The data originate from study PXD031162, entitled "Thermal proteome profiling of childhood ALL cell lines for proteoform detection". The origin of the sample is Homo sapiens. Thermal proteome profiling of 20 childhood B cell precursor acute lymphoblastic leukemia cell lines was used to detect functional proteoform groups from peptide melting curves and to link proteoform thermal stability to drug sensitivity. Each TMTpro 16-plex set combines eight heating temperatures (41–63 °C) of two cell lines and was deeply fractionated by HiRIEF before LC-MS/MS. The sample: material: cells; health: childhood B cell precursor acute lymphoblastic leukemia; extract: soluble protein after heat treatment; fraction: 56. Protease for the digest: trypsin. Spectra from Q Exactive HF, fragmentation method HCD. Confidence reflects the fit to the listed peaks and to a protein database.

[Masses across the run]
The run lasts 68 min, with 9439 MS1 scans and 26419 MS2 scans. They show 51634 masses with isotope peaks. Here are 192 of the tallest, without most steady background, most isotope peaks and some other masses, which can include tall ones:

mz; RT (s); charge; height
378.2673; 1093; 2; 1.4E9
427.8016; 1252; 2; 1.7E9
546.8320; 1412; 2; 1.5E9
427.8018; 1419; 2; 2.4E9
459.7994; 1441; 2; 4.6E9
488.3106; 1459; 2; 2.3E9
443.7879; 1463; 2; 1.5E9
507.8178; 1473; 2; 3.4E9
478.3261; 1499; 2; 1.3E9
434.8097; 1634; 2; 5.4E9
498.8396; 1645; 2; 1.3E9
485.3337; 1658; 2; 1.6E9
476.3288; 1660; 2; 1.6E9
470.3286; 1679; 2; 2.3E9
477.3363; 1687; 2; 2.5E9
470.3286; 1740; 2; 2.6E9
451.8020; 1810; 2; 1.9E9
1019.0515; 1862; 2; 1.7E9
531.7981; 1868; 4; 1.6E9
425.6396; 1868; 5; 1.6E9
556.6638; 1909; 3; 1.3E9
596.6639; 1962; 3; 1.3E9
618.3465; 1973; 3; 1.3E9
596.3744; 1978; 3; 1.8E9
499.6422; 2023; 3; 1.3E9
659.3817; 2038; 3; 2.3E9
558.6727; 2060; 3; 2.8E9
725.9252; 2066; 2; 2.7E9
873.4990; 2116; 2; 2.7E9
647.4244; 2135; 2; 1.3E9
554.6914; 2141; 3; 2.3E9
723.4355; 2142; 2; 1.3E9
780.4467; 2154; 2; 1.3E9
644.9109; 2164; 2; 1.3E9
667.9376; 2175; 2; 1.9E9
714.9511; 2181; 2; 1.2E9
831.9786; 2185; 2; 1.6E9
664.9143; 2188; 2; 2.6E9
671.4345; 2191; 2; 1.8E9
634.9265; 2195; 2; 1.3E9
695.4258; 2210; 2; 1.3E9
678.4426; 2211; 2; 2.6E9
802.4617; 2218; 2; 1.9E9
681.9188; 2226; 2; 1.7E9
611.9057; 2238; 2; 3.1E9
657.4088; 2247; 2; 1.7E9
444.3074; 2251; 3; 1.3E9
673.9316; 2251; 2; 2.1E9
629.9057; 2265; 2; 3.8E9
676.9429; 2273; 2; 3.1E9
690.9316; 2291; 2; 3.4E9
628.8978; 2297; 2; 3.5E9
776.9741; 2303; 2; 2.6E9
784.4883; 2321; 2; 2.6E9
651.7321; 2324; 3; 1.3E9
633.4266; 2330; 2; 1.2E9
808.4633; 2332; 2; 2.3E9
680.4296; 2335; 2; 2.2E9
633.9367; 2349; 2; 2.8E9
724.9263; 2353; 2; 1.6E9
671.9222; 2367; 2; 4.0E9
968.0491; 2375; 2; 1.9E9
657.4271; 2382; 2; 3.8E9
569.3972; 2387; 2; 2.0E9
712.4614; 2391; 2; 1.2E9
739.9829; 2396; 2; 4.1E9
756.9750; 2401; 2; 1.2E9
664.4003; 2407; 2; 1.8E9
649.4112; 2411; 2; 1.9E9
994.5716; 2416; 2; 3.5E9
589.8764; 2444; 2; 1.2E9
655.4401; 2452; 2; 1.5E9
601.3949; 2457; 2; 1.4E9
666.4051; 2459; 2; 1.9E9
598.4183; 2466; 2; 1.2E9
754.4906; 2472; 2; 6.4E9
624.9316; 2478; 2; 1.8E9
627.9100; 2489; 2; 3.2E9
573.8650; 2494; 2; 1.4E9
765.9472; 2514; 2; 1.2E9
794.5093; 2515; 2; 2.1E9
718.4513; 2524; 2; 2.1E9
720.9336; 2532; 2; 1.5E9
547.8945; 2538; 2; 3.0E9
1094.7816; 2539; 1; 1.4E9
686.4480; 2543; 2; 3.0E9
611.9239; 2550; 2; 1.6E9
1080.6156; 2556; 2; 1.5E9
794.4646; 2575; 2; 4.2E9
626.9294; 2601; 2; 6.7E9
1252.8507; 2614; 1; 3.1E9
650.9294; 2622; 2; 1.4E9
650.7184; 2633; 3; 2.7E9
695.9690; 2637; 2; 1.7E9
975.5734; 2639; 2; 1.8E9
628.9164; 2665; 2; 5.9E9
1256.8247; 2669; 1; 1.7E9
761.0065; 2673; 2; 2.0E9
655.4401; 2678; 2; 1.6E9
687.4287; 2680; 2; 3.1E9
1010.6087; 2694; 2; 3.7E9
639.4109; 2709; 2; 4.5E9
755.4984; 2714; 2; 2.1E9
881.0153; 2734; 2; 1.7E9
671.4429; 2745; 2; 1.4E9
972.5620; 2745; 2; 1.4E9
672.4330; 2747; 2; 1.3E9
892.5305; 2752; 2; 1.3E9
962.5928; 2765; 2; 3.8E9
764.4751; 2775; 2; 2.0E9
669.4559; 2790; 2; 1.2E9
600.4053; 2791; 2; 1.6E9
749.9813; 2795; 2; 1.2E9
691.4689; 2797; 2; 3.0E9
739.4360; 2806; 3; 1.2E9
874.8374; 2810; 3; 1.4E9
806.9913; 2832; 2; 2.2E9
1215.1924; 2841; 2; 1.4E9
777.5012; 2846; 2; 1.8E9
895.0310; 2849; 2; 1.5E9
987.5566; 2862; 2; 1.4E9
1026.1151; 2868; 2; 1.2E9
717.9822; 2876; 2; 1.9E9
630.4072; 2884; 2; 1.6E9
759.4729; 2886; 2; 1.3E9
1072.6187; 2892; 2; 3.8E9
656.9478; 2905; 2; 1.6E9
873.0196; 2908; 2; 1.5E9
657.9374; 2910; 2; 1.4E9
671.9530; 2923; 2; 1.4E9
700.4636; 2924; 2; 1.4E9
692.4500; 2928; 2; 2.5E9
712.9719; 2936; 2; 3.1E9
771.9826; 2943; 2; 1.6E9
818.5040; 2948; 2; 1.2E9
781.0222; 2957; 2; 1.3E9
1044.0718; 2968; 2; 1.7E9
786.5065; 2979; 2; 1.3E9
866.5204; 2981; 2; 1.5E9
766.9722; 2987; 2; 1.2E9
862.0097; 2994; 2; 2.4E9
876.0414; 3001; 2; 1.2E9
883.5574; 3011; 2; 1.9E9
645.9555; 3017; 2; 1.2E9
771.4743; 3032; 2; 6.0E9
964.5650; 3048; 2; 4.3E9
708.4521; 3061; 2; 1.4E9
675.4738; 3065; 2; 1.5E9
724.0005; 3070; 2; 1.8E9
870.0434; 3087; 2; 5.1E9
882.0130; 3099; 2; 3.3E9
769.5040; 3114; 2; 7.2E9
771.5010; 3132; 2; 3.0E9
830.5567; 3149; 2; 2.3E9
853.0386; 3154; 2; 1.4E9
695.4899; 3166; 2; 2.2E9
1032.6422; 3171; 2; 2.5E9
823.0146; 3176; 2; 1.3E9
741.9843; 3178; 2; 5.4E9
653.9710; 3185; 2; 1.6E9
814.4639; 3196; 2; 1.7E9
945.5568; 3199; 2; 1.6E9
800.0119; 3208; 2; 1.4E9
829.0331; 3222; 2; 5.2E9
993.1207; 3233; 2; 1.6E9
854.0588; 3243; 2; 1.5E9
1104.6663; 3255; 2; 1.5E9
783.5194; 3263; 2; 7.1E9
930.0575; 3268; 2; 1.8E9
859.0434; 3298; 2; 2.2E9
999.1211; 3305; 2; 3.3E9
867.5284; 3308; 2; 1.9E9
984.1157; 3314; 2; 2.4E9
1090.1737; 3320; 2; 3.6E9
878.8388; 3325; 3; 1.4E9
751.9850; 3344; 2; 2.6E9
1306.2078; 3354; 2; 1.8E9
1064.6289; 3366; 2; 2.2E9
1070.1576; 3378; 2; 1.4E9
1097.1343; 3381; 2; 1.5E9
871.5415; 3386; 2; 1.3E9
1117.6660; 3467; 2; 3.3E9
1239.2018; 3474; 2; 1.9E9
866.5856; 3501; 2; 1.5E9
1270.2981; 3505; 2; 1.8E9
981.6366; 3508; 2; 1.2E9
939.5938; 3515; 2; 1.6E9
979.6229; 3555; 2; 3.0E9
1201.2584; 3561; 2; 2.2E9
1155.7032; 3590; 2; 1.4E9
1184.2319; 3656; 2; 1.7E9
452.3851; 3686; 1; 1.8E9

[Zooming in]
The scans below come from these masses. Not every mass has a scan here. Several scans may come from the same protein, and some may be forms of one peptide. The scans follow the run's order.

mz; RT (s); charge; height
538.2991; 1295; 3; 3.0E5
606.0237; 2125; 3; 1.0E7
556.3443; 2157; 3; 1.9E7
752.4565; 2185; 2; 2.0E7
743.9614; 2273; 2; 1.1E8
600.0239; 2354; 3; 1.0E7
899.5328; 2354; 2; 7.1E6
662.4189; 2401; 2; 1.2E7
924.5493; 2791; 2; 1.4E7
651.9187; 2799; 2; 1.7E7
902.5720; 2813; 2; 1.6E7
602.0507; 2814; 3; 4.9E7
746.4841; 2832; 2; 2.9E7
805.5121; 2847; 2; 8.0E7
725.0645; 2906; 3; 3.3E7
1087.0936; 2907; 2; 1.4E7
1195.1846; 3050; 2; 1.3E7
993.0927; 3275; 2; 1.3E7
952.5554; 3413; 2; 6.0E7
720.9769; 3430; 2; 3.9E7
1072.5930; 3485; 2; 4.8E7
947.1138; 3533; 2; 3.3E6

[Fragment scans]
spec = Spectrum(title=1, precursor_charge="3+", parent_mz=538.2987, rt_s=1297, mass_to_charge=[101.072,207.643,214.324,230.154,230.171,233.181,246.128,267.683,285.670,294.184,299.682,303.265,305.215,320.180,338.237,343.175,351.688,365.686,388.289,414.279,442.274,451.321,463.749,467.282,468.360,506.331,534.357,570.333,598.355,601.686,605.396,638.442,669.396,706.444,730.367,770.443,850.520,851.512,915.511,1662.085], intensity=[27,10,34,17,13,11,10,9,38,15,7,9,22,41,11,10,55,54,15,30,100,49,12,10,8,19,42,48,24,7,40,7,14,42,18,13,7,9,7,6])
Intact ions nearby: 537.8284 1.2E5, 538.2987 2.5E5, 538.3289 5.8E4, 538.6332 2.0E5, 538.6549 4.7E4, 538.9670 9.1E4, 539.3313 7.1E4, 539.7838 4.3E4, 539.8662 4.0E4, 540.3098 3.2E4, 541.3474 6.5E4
Fragment ions: 451.321 -> y1 +K(+304.21); 598.355 -> y2 +M(+15.99); 299.682 -> y2^2; 669.396 -> y3 +A; 770.443 -> y4 +T; 442.274 -> b1 +(+304.21)-H; 570.333 -> b2 +Q; 285.670 -> b2^2; 730.367 -> b3 +C(+57.02); 365.686 -> b3^2; 534.357 -> y2-CH4SO; 267.683 -> y2-CH4SO^2; 605.396 -> y3-CH4SO; 706.444 -> y4-CH4SO; 463.749 -> b5-H2O^2; 414.279 -> a1; 101.072 -> imm. Q; 305.215 -> cleaved tag
ID: (+304.21)-HQC(+57.02)ITAM(+15.99)K(+304.21)
Confidence: almost certain
Source protein: Nuclear pore complex protein Nup98-Nup96 (NUP98, P52948)

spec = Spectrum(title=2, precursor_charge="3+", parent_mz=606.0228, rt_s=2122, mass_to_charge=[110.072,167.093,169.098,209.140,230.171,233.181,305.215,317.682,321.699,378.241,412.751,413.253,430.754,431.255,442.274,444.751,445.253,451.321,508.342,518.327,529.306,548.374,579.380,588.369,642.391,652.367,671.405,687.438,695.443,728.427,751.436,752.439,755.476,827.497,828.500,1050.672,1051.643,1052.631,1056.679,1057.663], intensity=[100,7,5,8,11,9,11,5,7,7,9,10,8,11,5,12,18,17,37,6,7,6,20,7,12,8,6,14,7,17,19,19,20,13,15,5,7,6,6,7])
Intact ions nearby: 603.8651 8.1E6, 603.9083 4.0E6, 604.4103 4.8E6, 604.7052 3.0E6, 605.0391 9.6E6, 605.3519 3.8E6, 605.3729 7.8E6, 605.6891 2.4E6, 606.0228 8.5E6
Fragment ions: 451.321 -> y1 +K(+304.21); 508.342 -> y2 +G; 671.405 -> y3 +Y; 728.427 -> y4 +G; 827.497 -> y5 +V; 652.367 -> b3 +(+304.21)-M(+15.99)LS; 751.436 -> b4 +V; 444.751 -> b5^2 +H; 588.369 -> b3-CH4SO; 687.438 -> b4-CH4SO; 110.072 -> imm. H; 305.215 -> cleaved tag; 445.253 -> b5^2 isotope; 752.439 -> b4 isotope; 828.500 -> y5 isotope
ID: (+304.21)-M(+15.99)LSVHVVGYGK(+304.21) via the M+2 peak
Confidence: almost certain
Source protein: Nardilysin (NRDC, O43847)

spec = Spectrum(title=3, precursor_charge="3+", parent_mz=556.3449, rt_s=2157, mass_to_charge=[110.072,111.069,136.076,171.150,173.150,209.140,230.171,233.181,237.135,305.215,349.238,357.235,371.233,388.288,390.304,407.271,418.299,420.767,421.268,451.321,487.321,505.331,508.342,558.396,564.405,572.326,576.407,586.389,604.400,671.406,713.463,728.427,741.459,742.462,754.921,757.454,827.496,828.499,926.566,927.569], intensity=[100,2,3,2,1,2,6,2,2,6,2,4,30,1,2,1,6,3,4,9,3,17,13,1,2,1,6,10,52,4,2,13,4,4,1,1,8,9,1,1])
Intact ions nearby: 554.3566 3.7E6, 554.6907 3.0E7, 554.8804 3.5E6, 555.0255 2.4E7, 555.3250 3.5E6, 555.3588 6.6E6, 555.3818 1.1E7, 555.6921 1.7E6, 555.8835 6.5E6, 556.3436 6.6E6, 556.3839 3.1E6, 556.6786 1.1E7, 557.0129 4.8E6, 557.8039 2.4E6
Fragment ions: 451.321 -> y1 +K(+304.21); 508.342 -> y2 +G; 671.406 -> y3 +Y; 728.427 -> y4 +G; 827.496 -> y5 +V; 926.566 -> y6 +V; 418.299 -> b1 +(+304.21)-L; 505.331 -> b2 +S; 604.400 -> b3 +V; 741.459 -> b4 +H; 371.233 -> b4^2; 420.767 -> b5^2 +V; 487.321 -> b2-H2O; 586.389 -> b3-H2O; 390.304 -> a1; 576.407 -> a3; 713.463 -> a4; 209.140 -> internal-VH-CO; 237.135 -> internal-VH; 110.072 -> imm. H; 136.076 -> imm. Y; 305.215 -> cleaved tag; 927.569 -> y6 isotope
ID: (+304.21)-LSVHVVGYGK(+304.21)
Confidence: almost certain
Source protein: Nardilysin (NRDC, O43847)

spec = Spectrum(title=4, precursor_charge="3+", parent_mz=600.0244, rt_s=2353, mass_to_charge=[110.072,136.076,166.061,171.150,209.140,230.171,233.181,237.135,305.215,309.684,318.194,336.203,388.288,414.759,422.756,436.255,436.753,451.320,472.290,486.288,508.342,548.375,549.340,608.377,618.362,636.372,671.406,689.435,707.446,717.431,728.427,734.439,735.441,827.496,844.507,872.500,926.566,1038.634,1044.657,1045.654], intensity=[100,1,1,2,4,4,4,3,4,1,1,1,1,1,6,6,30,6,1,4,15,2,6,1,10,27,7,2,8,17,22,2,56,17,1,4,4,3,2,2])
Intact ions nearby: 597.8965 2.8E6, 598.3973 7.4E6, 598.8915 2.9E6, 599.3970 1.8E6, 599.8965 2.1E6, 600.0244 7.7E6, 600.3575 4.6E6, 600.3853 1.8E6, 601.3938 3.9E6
Against scan 3, this peptide measures about 131.04 Da heavier. Recurring here: scan 3's y1, y2, y3, y4, y5 and y6. Moved by the same mass, divided by the ion's charge: scan 3's b1 to 549.340 (b2 here), b2 to 636.372 (b3 here), b3 to 735.441 (b4 here), b4 to 872.500 (b5 here), b4^2 to 436.753 (b5^2 here).
Fragment ions: 451.320 -> y1 +K(+304.21); 508.342 -> y2 +G; 671.406 -> y3 +Y; 336.203 -> y3^2; 728.427 -> y4 +G; 827.496 -> y5 +V; 926.566 -> y6 +V; 436.255 -> b1 +(+304.21)-M; 549.340 -> b2 +L; 636.372 -> b3 +S; 735.441 -> b4 +V; 872.500 -> b5 +H; 436.753 -> b5^2; 486.288 -> b6^2 +V; 618.362 -> b3-H2O; 717.431 -> b4-H2O; 608.377 -> a3; 707.446 -> a4; 844.507 -> a5; 209.140 -> internal-VH-CO; 237.135 -> internal-VH; 110.072 -> imm. H; 136.076 -> imm. Y; 305.215 -> cleaved tag
ID: (+304.21)-MLSVHVVGYGK(+304.21)
Confidence: almost certain
Source protein: Nardilysin (NRDC, O43847)

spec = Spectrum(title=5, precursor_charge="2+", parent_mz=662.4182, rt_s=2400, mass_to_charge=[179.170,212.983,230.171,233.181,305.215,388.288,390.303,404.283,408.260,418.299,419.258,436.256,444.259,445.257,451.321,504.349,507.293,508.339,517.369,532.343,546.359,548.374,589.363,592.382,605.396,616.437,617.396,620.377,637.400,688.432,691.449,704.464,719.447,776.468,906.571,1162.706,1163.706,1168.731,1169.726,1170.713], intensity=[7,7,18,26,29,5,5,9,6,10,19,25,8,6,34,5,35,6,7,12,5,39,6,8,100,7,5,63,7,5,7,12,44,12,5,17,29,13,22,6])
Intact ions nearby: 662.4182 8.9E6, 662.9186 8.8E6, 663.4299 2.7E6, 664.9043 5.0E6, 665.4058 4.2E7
Fragment ions: 451.321 -> y1 +K(+304.21); 508.339 -> y2 +G; 605.396 -> y3 +P; 704.464 -> y4 +V; 436.256 -> b1 +(+304.21)-M; 507.293 -> b2 +A; 620.377 -> b3 +L; 719.447 -> b4 +V; 408.260 -> a1; 592.382 -> a3; 691.449 -> a4; 305.215 -> cleaved tag
ID: (+304.21)-MALVPGK(+304.21)
Confidence: almost certain
Source protein: Leucine--tRNA ligase, mitochondrial (LARS2, Q15031)

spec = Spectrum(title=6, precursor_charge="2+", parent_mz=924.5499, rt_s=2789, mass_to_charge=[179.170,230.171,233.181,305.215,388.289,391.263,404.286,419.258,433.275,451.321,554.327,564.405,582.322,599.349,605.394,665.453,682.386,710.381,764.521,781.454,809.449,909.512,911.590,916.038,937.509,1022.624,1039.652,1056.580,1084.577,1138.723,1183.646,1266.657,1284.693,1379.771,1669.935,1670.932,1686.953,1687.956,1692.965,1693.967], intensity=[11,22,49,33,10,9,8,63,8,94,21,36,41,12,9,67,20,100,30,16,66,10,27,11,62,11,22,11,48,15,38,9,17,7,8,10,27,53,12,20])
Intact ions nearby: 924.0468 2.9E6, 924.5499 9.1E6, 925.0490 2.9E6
Fragment ions: 451.321 -> y1 +K(+304.21); 564.405 -> y2 +L; 665.453 -> y3 +T; 764.521 -> y4 +V; 911.590 -> y5 +F; 1039.652 -> y6 +Q; 1138.723 -> y7 +V; 419.258 -> b1 +(+304.21)-N; 582.322 -> b2 +Y; 710.381 -> b3 +Q; 809.449 -> b4 +V; 937.509 -> b5 +Q; 1084.577 -> b6 +F; 1183.646 -> b7 +V; 1284.693 -> b8 +T; 1022.624 -> y6-NH3; 1379.771 -> b9-H2O; 391.263 -> a1; 554.327 -> a2; 682.386 -> a3; 781.454 -> a4; 909.512 -> a5; 1056.580 -> a6; 916.038 -> precursor-NH3^2; 305.215 -> cleaved tag
ID: (+304.21)-NYQVQFVTLK(+304.21)
Confidence: almost certain
Source protein: General transcription factor 3C polypeptide 4 (GTF3C4, Q9UKN8)

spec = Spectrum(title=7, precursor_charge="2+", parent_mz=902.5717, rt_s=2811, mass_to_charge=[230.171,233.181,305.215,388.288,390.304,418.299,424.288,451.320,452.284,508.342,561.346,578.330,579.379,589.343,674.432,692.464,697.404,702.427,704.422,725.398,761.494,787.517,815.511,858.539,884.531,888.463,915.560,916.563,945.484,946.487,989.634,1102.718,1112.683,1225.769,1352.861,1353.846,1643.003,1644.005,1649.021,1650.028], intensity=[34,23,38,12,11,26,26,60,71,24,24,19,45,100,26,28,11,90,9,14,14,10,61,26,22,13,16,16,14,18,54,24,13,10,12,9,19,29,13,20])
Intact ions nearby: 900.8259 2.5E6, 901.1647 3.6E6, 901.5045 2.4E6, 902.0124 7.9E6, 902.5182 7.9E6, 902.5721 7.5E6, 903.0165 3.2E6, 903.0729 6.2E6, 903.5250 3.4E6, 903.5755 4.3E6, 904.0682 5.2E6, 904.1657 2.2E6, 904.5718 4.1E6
Fragment ions: 451.320 -> y1 +K(+304.21); 579.379 -> y2 +Q; 692.464 -> y3 +I; 989.634 -> y6 +SPL; 1102.718 -> y7 +I; 1352.861 -> y9 +HL; 452.284 -> b1 +(+304.21)-F; 589.343 -> b2 +H; 702.427 -> b3 +L; 815.511 -> b4 +I; 1112.683 -> b7 +SPL; 1225.769 -> b8 +I; 884.531 -> b5-H2O; 424.288 -> a1; 561.346 -> a2; 674.432 -> a3; 787.517 -> a4; 305.215 -> cleaved tag
ID: (+304.21)-FHLISPLIQK(+304.21)
Confidence: almost certain
Source protein: Nardilysin (NRDC, O43847)

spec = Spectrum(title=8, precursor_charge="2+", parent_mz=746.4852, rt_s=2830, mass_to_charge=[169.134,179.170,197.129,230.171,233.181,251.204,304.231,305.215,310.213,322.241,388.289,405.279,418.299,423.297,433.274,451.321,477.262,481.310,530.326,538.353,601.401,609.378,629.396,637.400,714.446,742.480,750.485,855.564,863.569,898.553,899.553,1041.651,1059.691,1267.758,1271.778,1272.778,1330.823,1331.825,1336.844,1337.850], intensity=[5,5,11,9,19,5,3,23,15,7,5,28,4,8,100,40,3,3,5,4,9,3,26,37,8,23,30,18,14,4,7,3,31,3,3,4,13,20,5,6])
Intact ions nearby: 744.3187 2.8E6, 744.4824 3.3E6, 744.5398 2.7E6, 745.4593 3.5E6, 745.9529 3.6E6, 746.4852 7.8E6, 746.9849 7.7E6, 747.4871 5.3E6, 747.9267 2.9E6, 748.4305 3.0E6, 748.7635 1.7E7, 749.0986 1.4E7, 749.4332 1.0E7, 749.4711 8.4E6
Fragment ions: 451.321 -> y1 +K(+304.21); 637.400 -> y2 +W; 750.485 -> y3 +L; 863.569 -> y4 +I; 1059.691 -> y6 +PV; 433.274 -> b1 +(+304.21)-Q; 530.326 -> b2 +P; 629.396 -> b3 +V; 742.480 -> b4 +I; 855.564 -> b5 +L; 1041.651 -> b6 +W; 405.279 -> a1; 601.401 -> a3; 169.134 -> internal-PV-CO; 197.129 -> internal-PV; 310.213 -> internal-PVI; 423.297 -> internal-PVIL; 609.378 -> internal-PVILW; 305.215 -> cleaved tag
ID: (+304.21)-QPVILWK(+304.21)
Confidence: almost certain
Source protein: General transcription factor 3C polypeptide 4 (GTF3C4, Q9UKN8)

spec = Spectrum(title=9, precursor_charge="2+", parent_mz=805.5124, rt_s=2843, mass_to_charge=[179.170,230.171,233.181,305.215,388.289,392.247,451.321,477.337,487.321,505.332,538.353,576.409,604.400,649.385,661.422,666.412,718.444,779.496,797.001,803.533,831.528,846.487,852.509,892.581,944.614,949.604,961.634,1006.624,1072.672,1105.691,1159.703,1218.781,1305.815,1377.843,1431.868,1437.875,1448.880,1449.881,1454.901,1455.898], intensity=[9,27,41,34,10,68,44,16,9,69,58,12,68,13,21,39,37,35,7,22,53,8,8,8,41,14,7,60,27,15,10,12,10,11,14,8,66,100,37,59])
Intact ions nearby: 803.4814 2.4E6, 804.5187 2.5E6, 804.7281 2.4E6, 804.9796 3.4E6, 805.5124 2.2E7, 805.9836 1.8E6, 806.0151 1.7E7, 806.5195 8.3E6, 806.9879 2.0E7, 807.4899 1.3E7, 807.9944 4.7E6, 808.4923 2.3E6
Fragment ions: 451.321 -> y1 +K(+304.21); 538.353 -> y2 +S; 666.412 -> y3 +Q; 779.496 -> y4 +L; 892.581 -> y5 +L; 949.604 -> y6 +G; 1006.624 -> y7 +G; 1105.691 -> y8 +V; 1218.781 -> y9 +L; 392.247 -> b1 +(+304.21)-S; 505.332 -> b2 +L; 604.400 -> b3 +V; 661.422 -> b4 +G; 718.444 -> b5 +G; 831.528 -> b6 +L; 944.614 -> b7 +L; 1072.672 -> b8 +Q; 1159.703 -> b9 +S; 649.385 -> y3-NH3; 487.321 -> b2-H2O; 477.337 -> a2; 576.409 -> a3; 803.533 -> a6; 797.001 -> precursor-NH3^2; 305.215 -> cleaved tag
ID: (+304.21)-SLVGGLLQSK(+304.21)
Confidence: almost certain
Source protein: Nuclear pore complex protein Nup98-Nup96 (NUP98, P52948)

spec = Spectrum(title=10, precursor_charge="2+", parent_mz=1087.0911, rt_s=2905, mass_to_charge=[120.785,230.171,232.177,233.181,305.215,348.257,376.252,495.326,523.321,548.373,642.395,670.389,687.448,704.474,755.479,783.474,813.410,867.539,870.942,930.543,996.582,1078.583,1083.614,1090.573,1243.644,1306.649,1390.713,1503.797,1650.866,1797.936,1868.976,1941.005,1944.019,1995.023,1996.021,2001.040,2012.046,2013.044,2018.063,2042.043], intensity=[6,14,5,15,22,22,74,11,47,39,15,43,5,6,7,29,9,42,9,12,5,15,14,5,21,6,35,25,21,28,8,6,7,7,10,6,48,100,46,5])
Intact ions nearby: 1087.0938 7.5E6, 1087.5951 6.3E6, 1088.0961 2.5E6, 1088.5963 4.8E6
Fragment ions: 548.373 -> y2 +PK(+304.21); 704.474 -> y3 +R; 867.539 -> y4 +Y; 996.582 -> y5 +E; 1083.614 -> y6 +S; 1243.644 -> y7 +C(+57.02); 1390.713 -> y8 +F; 1503.797 -> y9 +L; 1650.866 -> y10 +F; 1797.936 -> y11 +F; 376.252 -> b1 +(+304.21)-A; 523.321 -> b2 +F; 670.389 -> b3 +F; 783.474 -> b4 +L; 930.543 -> b5 +F; 1090.573 -> b6 +C(+57.02); 1306.649 -> b8 +SE; 813.410 -> b10^2 +YR; 687.448 -> y3-NH3; 348.257 -> a1; 495.326 -> a2; 642.395 -> a3; 755.479 -> a4; 1078.583 -> precursor-NH3^2; 305.215 -> cleaved tag
ID: (+304.21)-AFFLFC(+57.02)SEYRPK(+304.21)
Confidence: almost certain
Source protein: High mobility group protein B1 (HMGB1, P09429) (or a close relative)

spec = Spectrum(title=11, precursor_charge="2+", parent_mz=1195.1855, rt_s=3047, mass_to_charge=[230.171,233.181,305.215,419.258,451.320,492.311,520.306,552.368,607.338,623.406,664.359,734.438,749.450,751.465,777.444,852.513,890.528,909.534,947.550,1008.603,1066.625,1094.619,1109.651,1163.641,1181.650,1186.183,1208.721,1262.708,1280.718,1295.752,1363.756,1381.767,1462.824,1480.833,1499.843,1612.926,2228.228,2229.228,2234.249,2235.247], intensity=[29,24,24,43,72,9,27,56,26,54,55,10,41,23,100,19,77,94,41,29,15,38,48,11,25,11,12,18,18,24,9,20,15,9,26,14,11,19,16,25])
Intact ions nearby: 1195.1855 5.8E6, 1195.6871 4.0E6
Fragment ions: 451.320 -> y1 +K(+304.21); 552.368 -> y2 +T; 623.406 -> y3 +A; 751.465 -> y4 +Q; 852.513 -> y5 +T; 909.534 -> y6 +G; 1008.603 -> y7 +V; 1109.651 -> y8 +T; 1208.721 -> y9 +V; 1295.752 -> y10 +S; 1499.843 -> y12 +GF; 1612.926 -> y13 +L; 419.258 -> b1 +(+304.21)-N; 520.306 -> b2 +T; 607.338 -> b3 +S; 664.359 -> b4 +G; 777.444 -> b5 +I; 890.528 -> b6 +L; 947.550 -> b7 +G; 1094.619 -> b8 +F; 1181.650 -> b9 +S; 1280.718 -> b10 +V; 1381.767 -> b11 +T; 1480.833 -> b12 +V; 734.438 -> y4-NH3; 1163.641 -> b9-H2O; 1262.708 -> b10-H2O; 1363.756 -> b11-H2O; 1462.824 -> b12-H2O; 492.311 -> a2; 749.450 -> a5; 1066.625 -> a8; 1186.183 -> precursor-H2O^2; 305.215 -> cleaved tag
ID: (+304.21)-NTSGILGFSVTVGTQATK(+304.21)
Confidence: almost certain
Source protein: Nardilysin (NRDC, O43847)

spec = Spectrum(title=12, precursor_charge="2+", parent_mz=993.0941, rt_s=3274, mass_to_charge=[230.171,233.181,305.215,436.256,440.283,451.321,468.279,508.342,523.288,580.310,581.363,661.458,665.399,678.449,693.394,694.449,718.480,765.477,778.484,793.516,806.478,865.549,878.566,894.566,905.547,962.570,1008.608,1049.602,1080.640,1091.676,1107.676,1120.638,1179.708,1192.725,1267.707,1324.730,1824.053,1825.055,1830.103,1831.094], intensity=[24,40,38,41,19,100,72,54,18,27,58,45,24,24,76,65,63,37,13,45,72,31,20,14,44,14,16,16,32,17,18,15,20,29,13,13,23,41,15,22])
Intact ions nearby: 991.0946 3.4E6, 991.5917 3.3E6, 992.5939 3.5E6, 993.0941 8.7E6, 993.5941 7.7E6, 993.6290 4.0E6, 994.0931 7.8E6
Fragment ions: 451.321 -> y1 +K(+304.21); 661.458 -> y3 +PI; 718.480 -> y4 +G; 865.549 -> y5 +F; 1080.640 -> y8 +GSA; 1179.708 -> y9 +V; 436.256 -> b1 +(+304.21)-M; 523.288 -> b2 +S; 580.310 -> b3 +G; 693.394 -> b4 +L; 806.478 -> b5 +I; 905.547 -> b6 +V; 962.570 -> b7 +G; 1049.602 -> b8 +S; 1120.638 -> b9 +A; 1267.707 -> b10 +F; 1324.730 -> b11 +G; 665.399 -> a4; 778.484 -> a5; 305.215 -> cleaved tag
ID: (+304.21)-MSGLIVGSAFGPIK(+304.21)
Confidence: almost certain
Source protein: General transcription factor 3C polypeptide 4 (GTF3C4, Q9UKN8)
Likely interfering peptide: (+304.21)-YILVTGGVISGIGK(+304.21), charge 2, m/z 993.12; its peaks: 508.342 -> y2; 581.363 -> b2; 678.449 -> y4; 694.449 -> b3; 765.477 -> y5; 793.516 -> b4; 878.566 -> y6; 894.566 -> b5; 1008.608 -> b7; 1091.676 -> y9; 1107.676 -> b8; 1192.725 -> y10

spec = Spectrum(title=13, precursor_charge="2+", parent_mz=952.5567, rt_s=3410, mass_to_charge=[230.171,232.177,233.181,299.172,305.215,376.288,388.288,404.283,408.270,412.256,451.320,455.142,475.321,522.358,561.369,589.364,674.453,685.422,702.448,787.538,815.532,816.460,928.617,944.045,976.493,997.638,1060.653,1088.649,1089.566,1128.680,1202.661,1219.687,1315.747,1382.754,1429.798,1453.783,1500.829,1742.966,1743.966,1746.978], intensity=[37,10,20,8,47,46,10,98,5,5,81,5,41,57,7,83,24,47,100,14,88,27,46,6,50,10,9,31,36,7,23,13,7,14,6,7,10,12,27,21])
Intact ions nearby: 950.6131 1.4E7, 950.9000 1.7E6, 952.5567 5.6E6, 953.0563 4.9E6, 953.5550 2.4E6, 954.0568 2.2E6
Fragment ions: 451.320 -> y1 +K(+304.21); 522.358 -> y2 +A; 685.422 -> y3 +Y; 816.460 -> y4 +M; 976.493 -> y5 +C(+57.02); 1202.661 -> y7 +LL; 1315.747 -> y8 +L; 1429.798 -> y9 +N; 1500.829 -> y10 +A; 404.283 -> b1 +(+304.21)-V; 475.321 -> b2 +A; 589.364 -> b3 +N; 702.448 -> b4 +L; 815.532 -> b5 +L; 928.617 -> b6 +L; 1088.649 -> b7 +C(+57.02); 1219.687 -> b8 +M; 1382.754 -> b9 +Y; 1453.783 -> b10 +A; 376.288 -> a1; 561.369 -> a3; 674.453 -> a4; 787.538 -> a5; 1060.653 -> a7; 944.045 -> precursor-NH3^2; 299.172 -> internal-ANL; 412.256 -> internal-ANLL; 455.142 -> internal-C(+57.02)MY; 305.215 -> cleaved tag
ID: (+304.21)-VANLLLC(+57.02)MYAK(+304.21)
Confidence: almost certain
Source protein: Ragulator complex protein LAMTOR2 (LAMTOR2, Q9Y2Q5)

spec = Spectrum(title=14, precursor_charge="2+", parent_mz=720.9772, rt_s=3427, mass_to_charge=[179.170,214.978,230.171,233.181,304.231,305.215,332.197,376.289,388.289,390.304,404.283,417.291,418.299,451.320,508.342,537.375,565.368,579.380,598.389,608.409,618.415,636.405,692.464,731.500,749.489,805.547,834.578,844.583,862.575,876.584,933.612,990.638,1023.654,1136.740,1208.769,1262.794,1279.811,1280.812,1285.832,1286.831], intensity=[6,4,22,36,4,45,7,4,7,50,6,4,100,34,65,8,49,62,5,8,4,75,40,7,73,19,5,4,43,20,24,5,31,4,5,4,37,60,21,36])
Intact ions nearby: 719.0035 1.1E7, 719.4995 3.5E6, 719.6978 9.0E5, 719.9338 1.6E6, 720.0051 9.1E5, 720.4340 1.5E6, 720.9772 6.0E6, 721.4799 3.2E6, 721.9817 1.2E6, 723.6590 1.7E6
Fragment ions: 451.320 -> y1 +K(+304.21); 508.342 -> y2 +G; 579.380 -> y3 +A; 692.464 -> y4 +L; 805.547 -> y5 +L; 876.584 -> y6 +A; 1023.654 -> y7 +F; 418.299 -> b1 +(+304.21)-I; 565.368 -> b2 +F; 636.405 -> b3 +A; 749.489 -> b4 +L; 862.575 -> b5 +L; 933.612 -> b6 +A; 990.638 -> b7 +G; 390.304 -> a1; 537.375 -> a2; 608.409 -> a3; 834.578 -> a5; 332.197 -> internal-FAL; 305.215 -> cleaved tag
ID: (+304.21)-IFALLAGK(+304.21)
Confidence: almost certain
Source protein: Nuclear pore complex protein Nup98-Nup96 (NUP98, P52948)

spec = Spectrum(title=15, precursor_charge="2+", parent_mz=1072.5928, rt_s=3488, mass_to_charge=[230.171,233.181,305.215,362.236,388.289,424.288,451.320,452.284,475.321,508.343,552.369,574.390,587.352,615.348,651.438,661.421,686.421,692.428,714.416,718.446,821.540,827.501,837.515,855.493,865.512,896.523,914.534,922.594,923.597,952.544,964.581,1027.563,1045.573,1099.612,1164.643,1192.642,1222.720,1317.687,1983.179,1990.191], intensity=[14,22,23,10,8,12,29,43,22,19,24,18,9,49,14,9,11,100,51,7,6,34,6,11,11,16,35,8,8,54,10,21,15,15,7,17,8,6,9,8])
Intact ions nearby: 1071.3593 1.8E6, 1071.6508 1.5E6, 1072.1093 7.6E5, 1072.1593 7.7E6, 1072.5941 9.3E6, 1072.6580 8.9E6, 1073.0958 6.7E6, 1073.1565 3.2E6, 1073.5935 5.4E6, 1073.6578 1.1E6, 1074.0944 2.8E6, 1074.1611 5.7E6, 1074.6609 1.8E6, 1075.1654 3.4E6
Fragment ions: 451.320 -> y1 +K(+304.21); 508.343 -> y2 +G; 692.428 -> y4 +PS; 855.493 -> y5 +Y; 952.544 -> y6 +P; 1099.612 -> y7 +F; 1317.687 -> y9 +SM; 452.284 -> b1 +(+304.21)-F; 615.348 -> b2 +Y; 714.416 -> b3 +V; 827.501 -> b4 +L; 914.534 -> b5 +S; 1045.573 -> b6 +M; 1192.642 -> b7 +F; 896.523 -> b5-H2O; 1027.563 -> b6-H2O; 424.288 -> a1; 587.352 -> a2; 686.421 -> a3; 1164.643 -> a7; 305.215 -> cleaved tag
ID: (+304.21)-FYVLSMFPYPSGK(+304.21)
Confidence: almost certain
Source protein: Leucine--tRNA ligase, mitochondrial (LARS2, Q15031)

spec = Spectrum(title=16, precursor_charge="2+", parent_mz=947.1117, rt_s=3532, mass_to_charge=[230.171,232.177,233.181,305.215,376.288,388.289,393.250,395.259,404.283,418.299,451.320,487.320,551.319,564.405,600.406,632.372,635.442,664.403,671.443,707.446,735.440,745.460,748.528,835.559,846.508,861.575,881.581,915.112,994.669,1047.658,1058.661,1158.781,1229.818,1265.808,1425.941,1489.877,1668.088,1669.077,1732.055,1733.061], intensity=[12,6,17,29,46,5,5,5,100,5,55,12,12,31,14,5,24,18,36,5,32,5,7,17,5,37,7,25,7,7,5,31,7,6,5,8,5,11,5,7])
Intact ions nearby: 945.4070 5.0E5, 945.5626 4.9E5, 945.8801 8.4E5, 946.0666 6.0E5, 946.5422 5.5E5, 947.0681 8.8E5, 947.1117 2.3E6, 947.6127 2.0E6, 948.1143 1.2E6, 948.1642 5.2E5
Fragment ions: 451.320 -> y1 +K(+304.21); 564.405 -> y2 +L; 635.442 -> y3 +A; 748.528 -> y4 +I; 835.559 -> y5 +S; 1158.781 -> y8 +PLI; 1229.818 -> y9 +A; 404.283 -> b1 +(+304.21)-V; 551.319 -> b2 +M(+15.99); 664.403 -> b3 +L; 735.440 -> b4 +A; 1058.661 -> b7 +PLI; 1425.941 -> y11-CH4SO; 487.320 -> b2-CH4SO; 600.406 -> b3-CH4SO; 671.443 -> b4-CH4SO; 881.581 -> b6-CH4SO; 994.669 -> b7-CH4SO; 376.288 -> a1; 707.446 -> a4; 915.112 -> precursor-CH4SO^2; 305.215 -> cleaved tag
ID: (+304.21)-VM(+15.99)LAPLISIALK(+304.21)
Confidence: almost certain
Source protein: Phosphoglucomutase-1 (PGM1, P36871)

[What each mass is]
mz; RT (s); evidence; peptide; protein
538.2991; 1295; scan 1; (+304.21)-HQC(+57.02)ITAM(+15.99)K(+304.21); NUP98
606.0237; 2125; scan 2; (+304.21)-M(+15.99)LSVHVVGYGK(+304.21) via the M+2 peak; NRDC
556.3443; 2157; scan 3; (+304.21)-LSVHVVGYGK(+304.21); NRDC
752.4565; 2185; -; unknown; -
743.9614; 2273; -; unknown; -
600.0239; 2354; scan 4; (+304.21)-MLSVHVVGYGK(+304.21); NRDC
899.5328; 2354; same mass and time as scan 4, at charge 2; (+304.21)-MLSVHVVGYGK(+304.21); NRDC
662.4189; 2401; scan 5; (+304.21)-MALVPGK(+304.21); LARS2
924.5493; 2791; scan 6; (+304.21)-NYQVQFVTLK(+304.21); GTF3C4
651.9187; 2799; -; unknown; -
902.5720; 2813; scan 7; (+304.21)-FHLISPLIQK(+304.21); NRDC
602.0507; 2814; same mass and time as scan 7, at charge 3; (+304.21)-FHLISPLIQK(+304.21); NRDC
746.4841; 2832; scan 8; (+304.21)-QPVILWK(+304.21); GTF3C4
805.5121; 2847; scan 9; (+304.21)-SLVGGLLQSK(+304.21); NUP98
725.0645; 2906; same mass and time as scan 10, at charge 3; (+304.21)-AFFLFC(+57.02)SEYRPK(+304.21); HMGB1 (or a close relative)
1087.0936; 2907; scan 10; (+304.21)-AFFLFC(+57.02)SEYRPK(+304.21); HMGB1 (or a close relative)
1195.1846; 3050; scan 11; (+304.21)-NTSGILGFSVTVGTQATK(+304.21); NRDC
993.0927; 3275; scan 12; (+304.21)-MSGLIVGSAFGPIK(+304.21); GTF3C4
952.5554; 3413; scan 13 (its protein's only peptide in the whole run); (+304.21)-VANLLLC(+57.02)MYAK(+304.21); LAMTOR2 (rests on one peptide)
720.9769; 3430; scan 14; (+304.21)-IFALLAGK(+304.21); NUP98
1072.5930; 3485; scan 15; (+304.21)-FYVLSMFPYPSGK(+304.21); LARS2
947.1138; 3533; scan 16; (+304.21)-VM(+15.99)LAPLISIALK(+304.21); PGM1

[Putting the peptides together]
- Scans 1, 9 and 14: 3 peptides of Nuclear pore complex protein Nup98-Nup96 (NUP98, P52948). These scans cover residues 186-193, 1043-1052 and 1398-1405 of its 1817 residues.
- Scans 2, 3, 4, 7 and 11: 4 peptides of Nardilysin (NRDC, O43847). These scans cover residues 708-717, 968-985 and 1082-1092 of its 1151 residues.
- Scans 5 and 15: 2 peptides of Leucine--tRNA ligase, mitochondrial (LARS2, Q15031). These scans cover residues 84-96 and 333-339 of its 903 residues.
- Scans 6, 8 and 12: 3 peptides of General transcription factor 3C polypeptide 4 (GTF3C4, Q9UKN8). These scans cover residues 328-341, 358-364 and 507-516 of its 822 residues.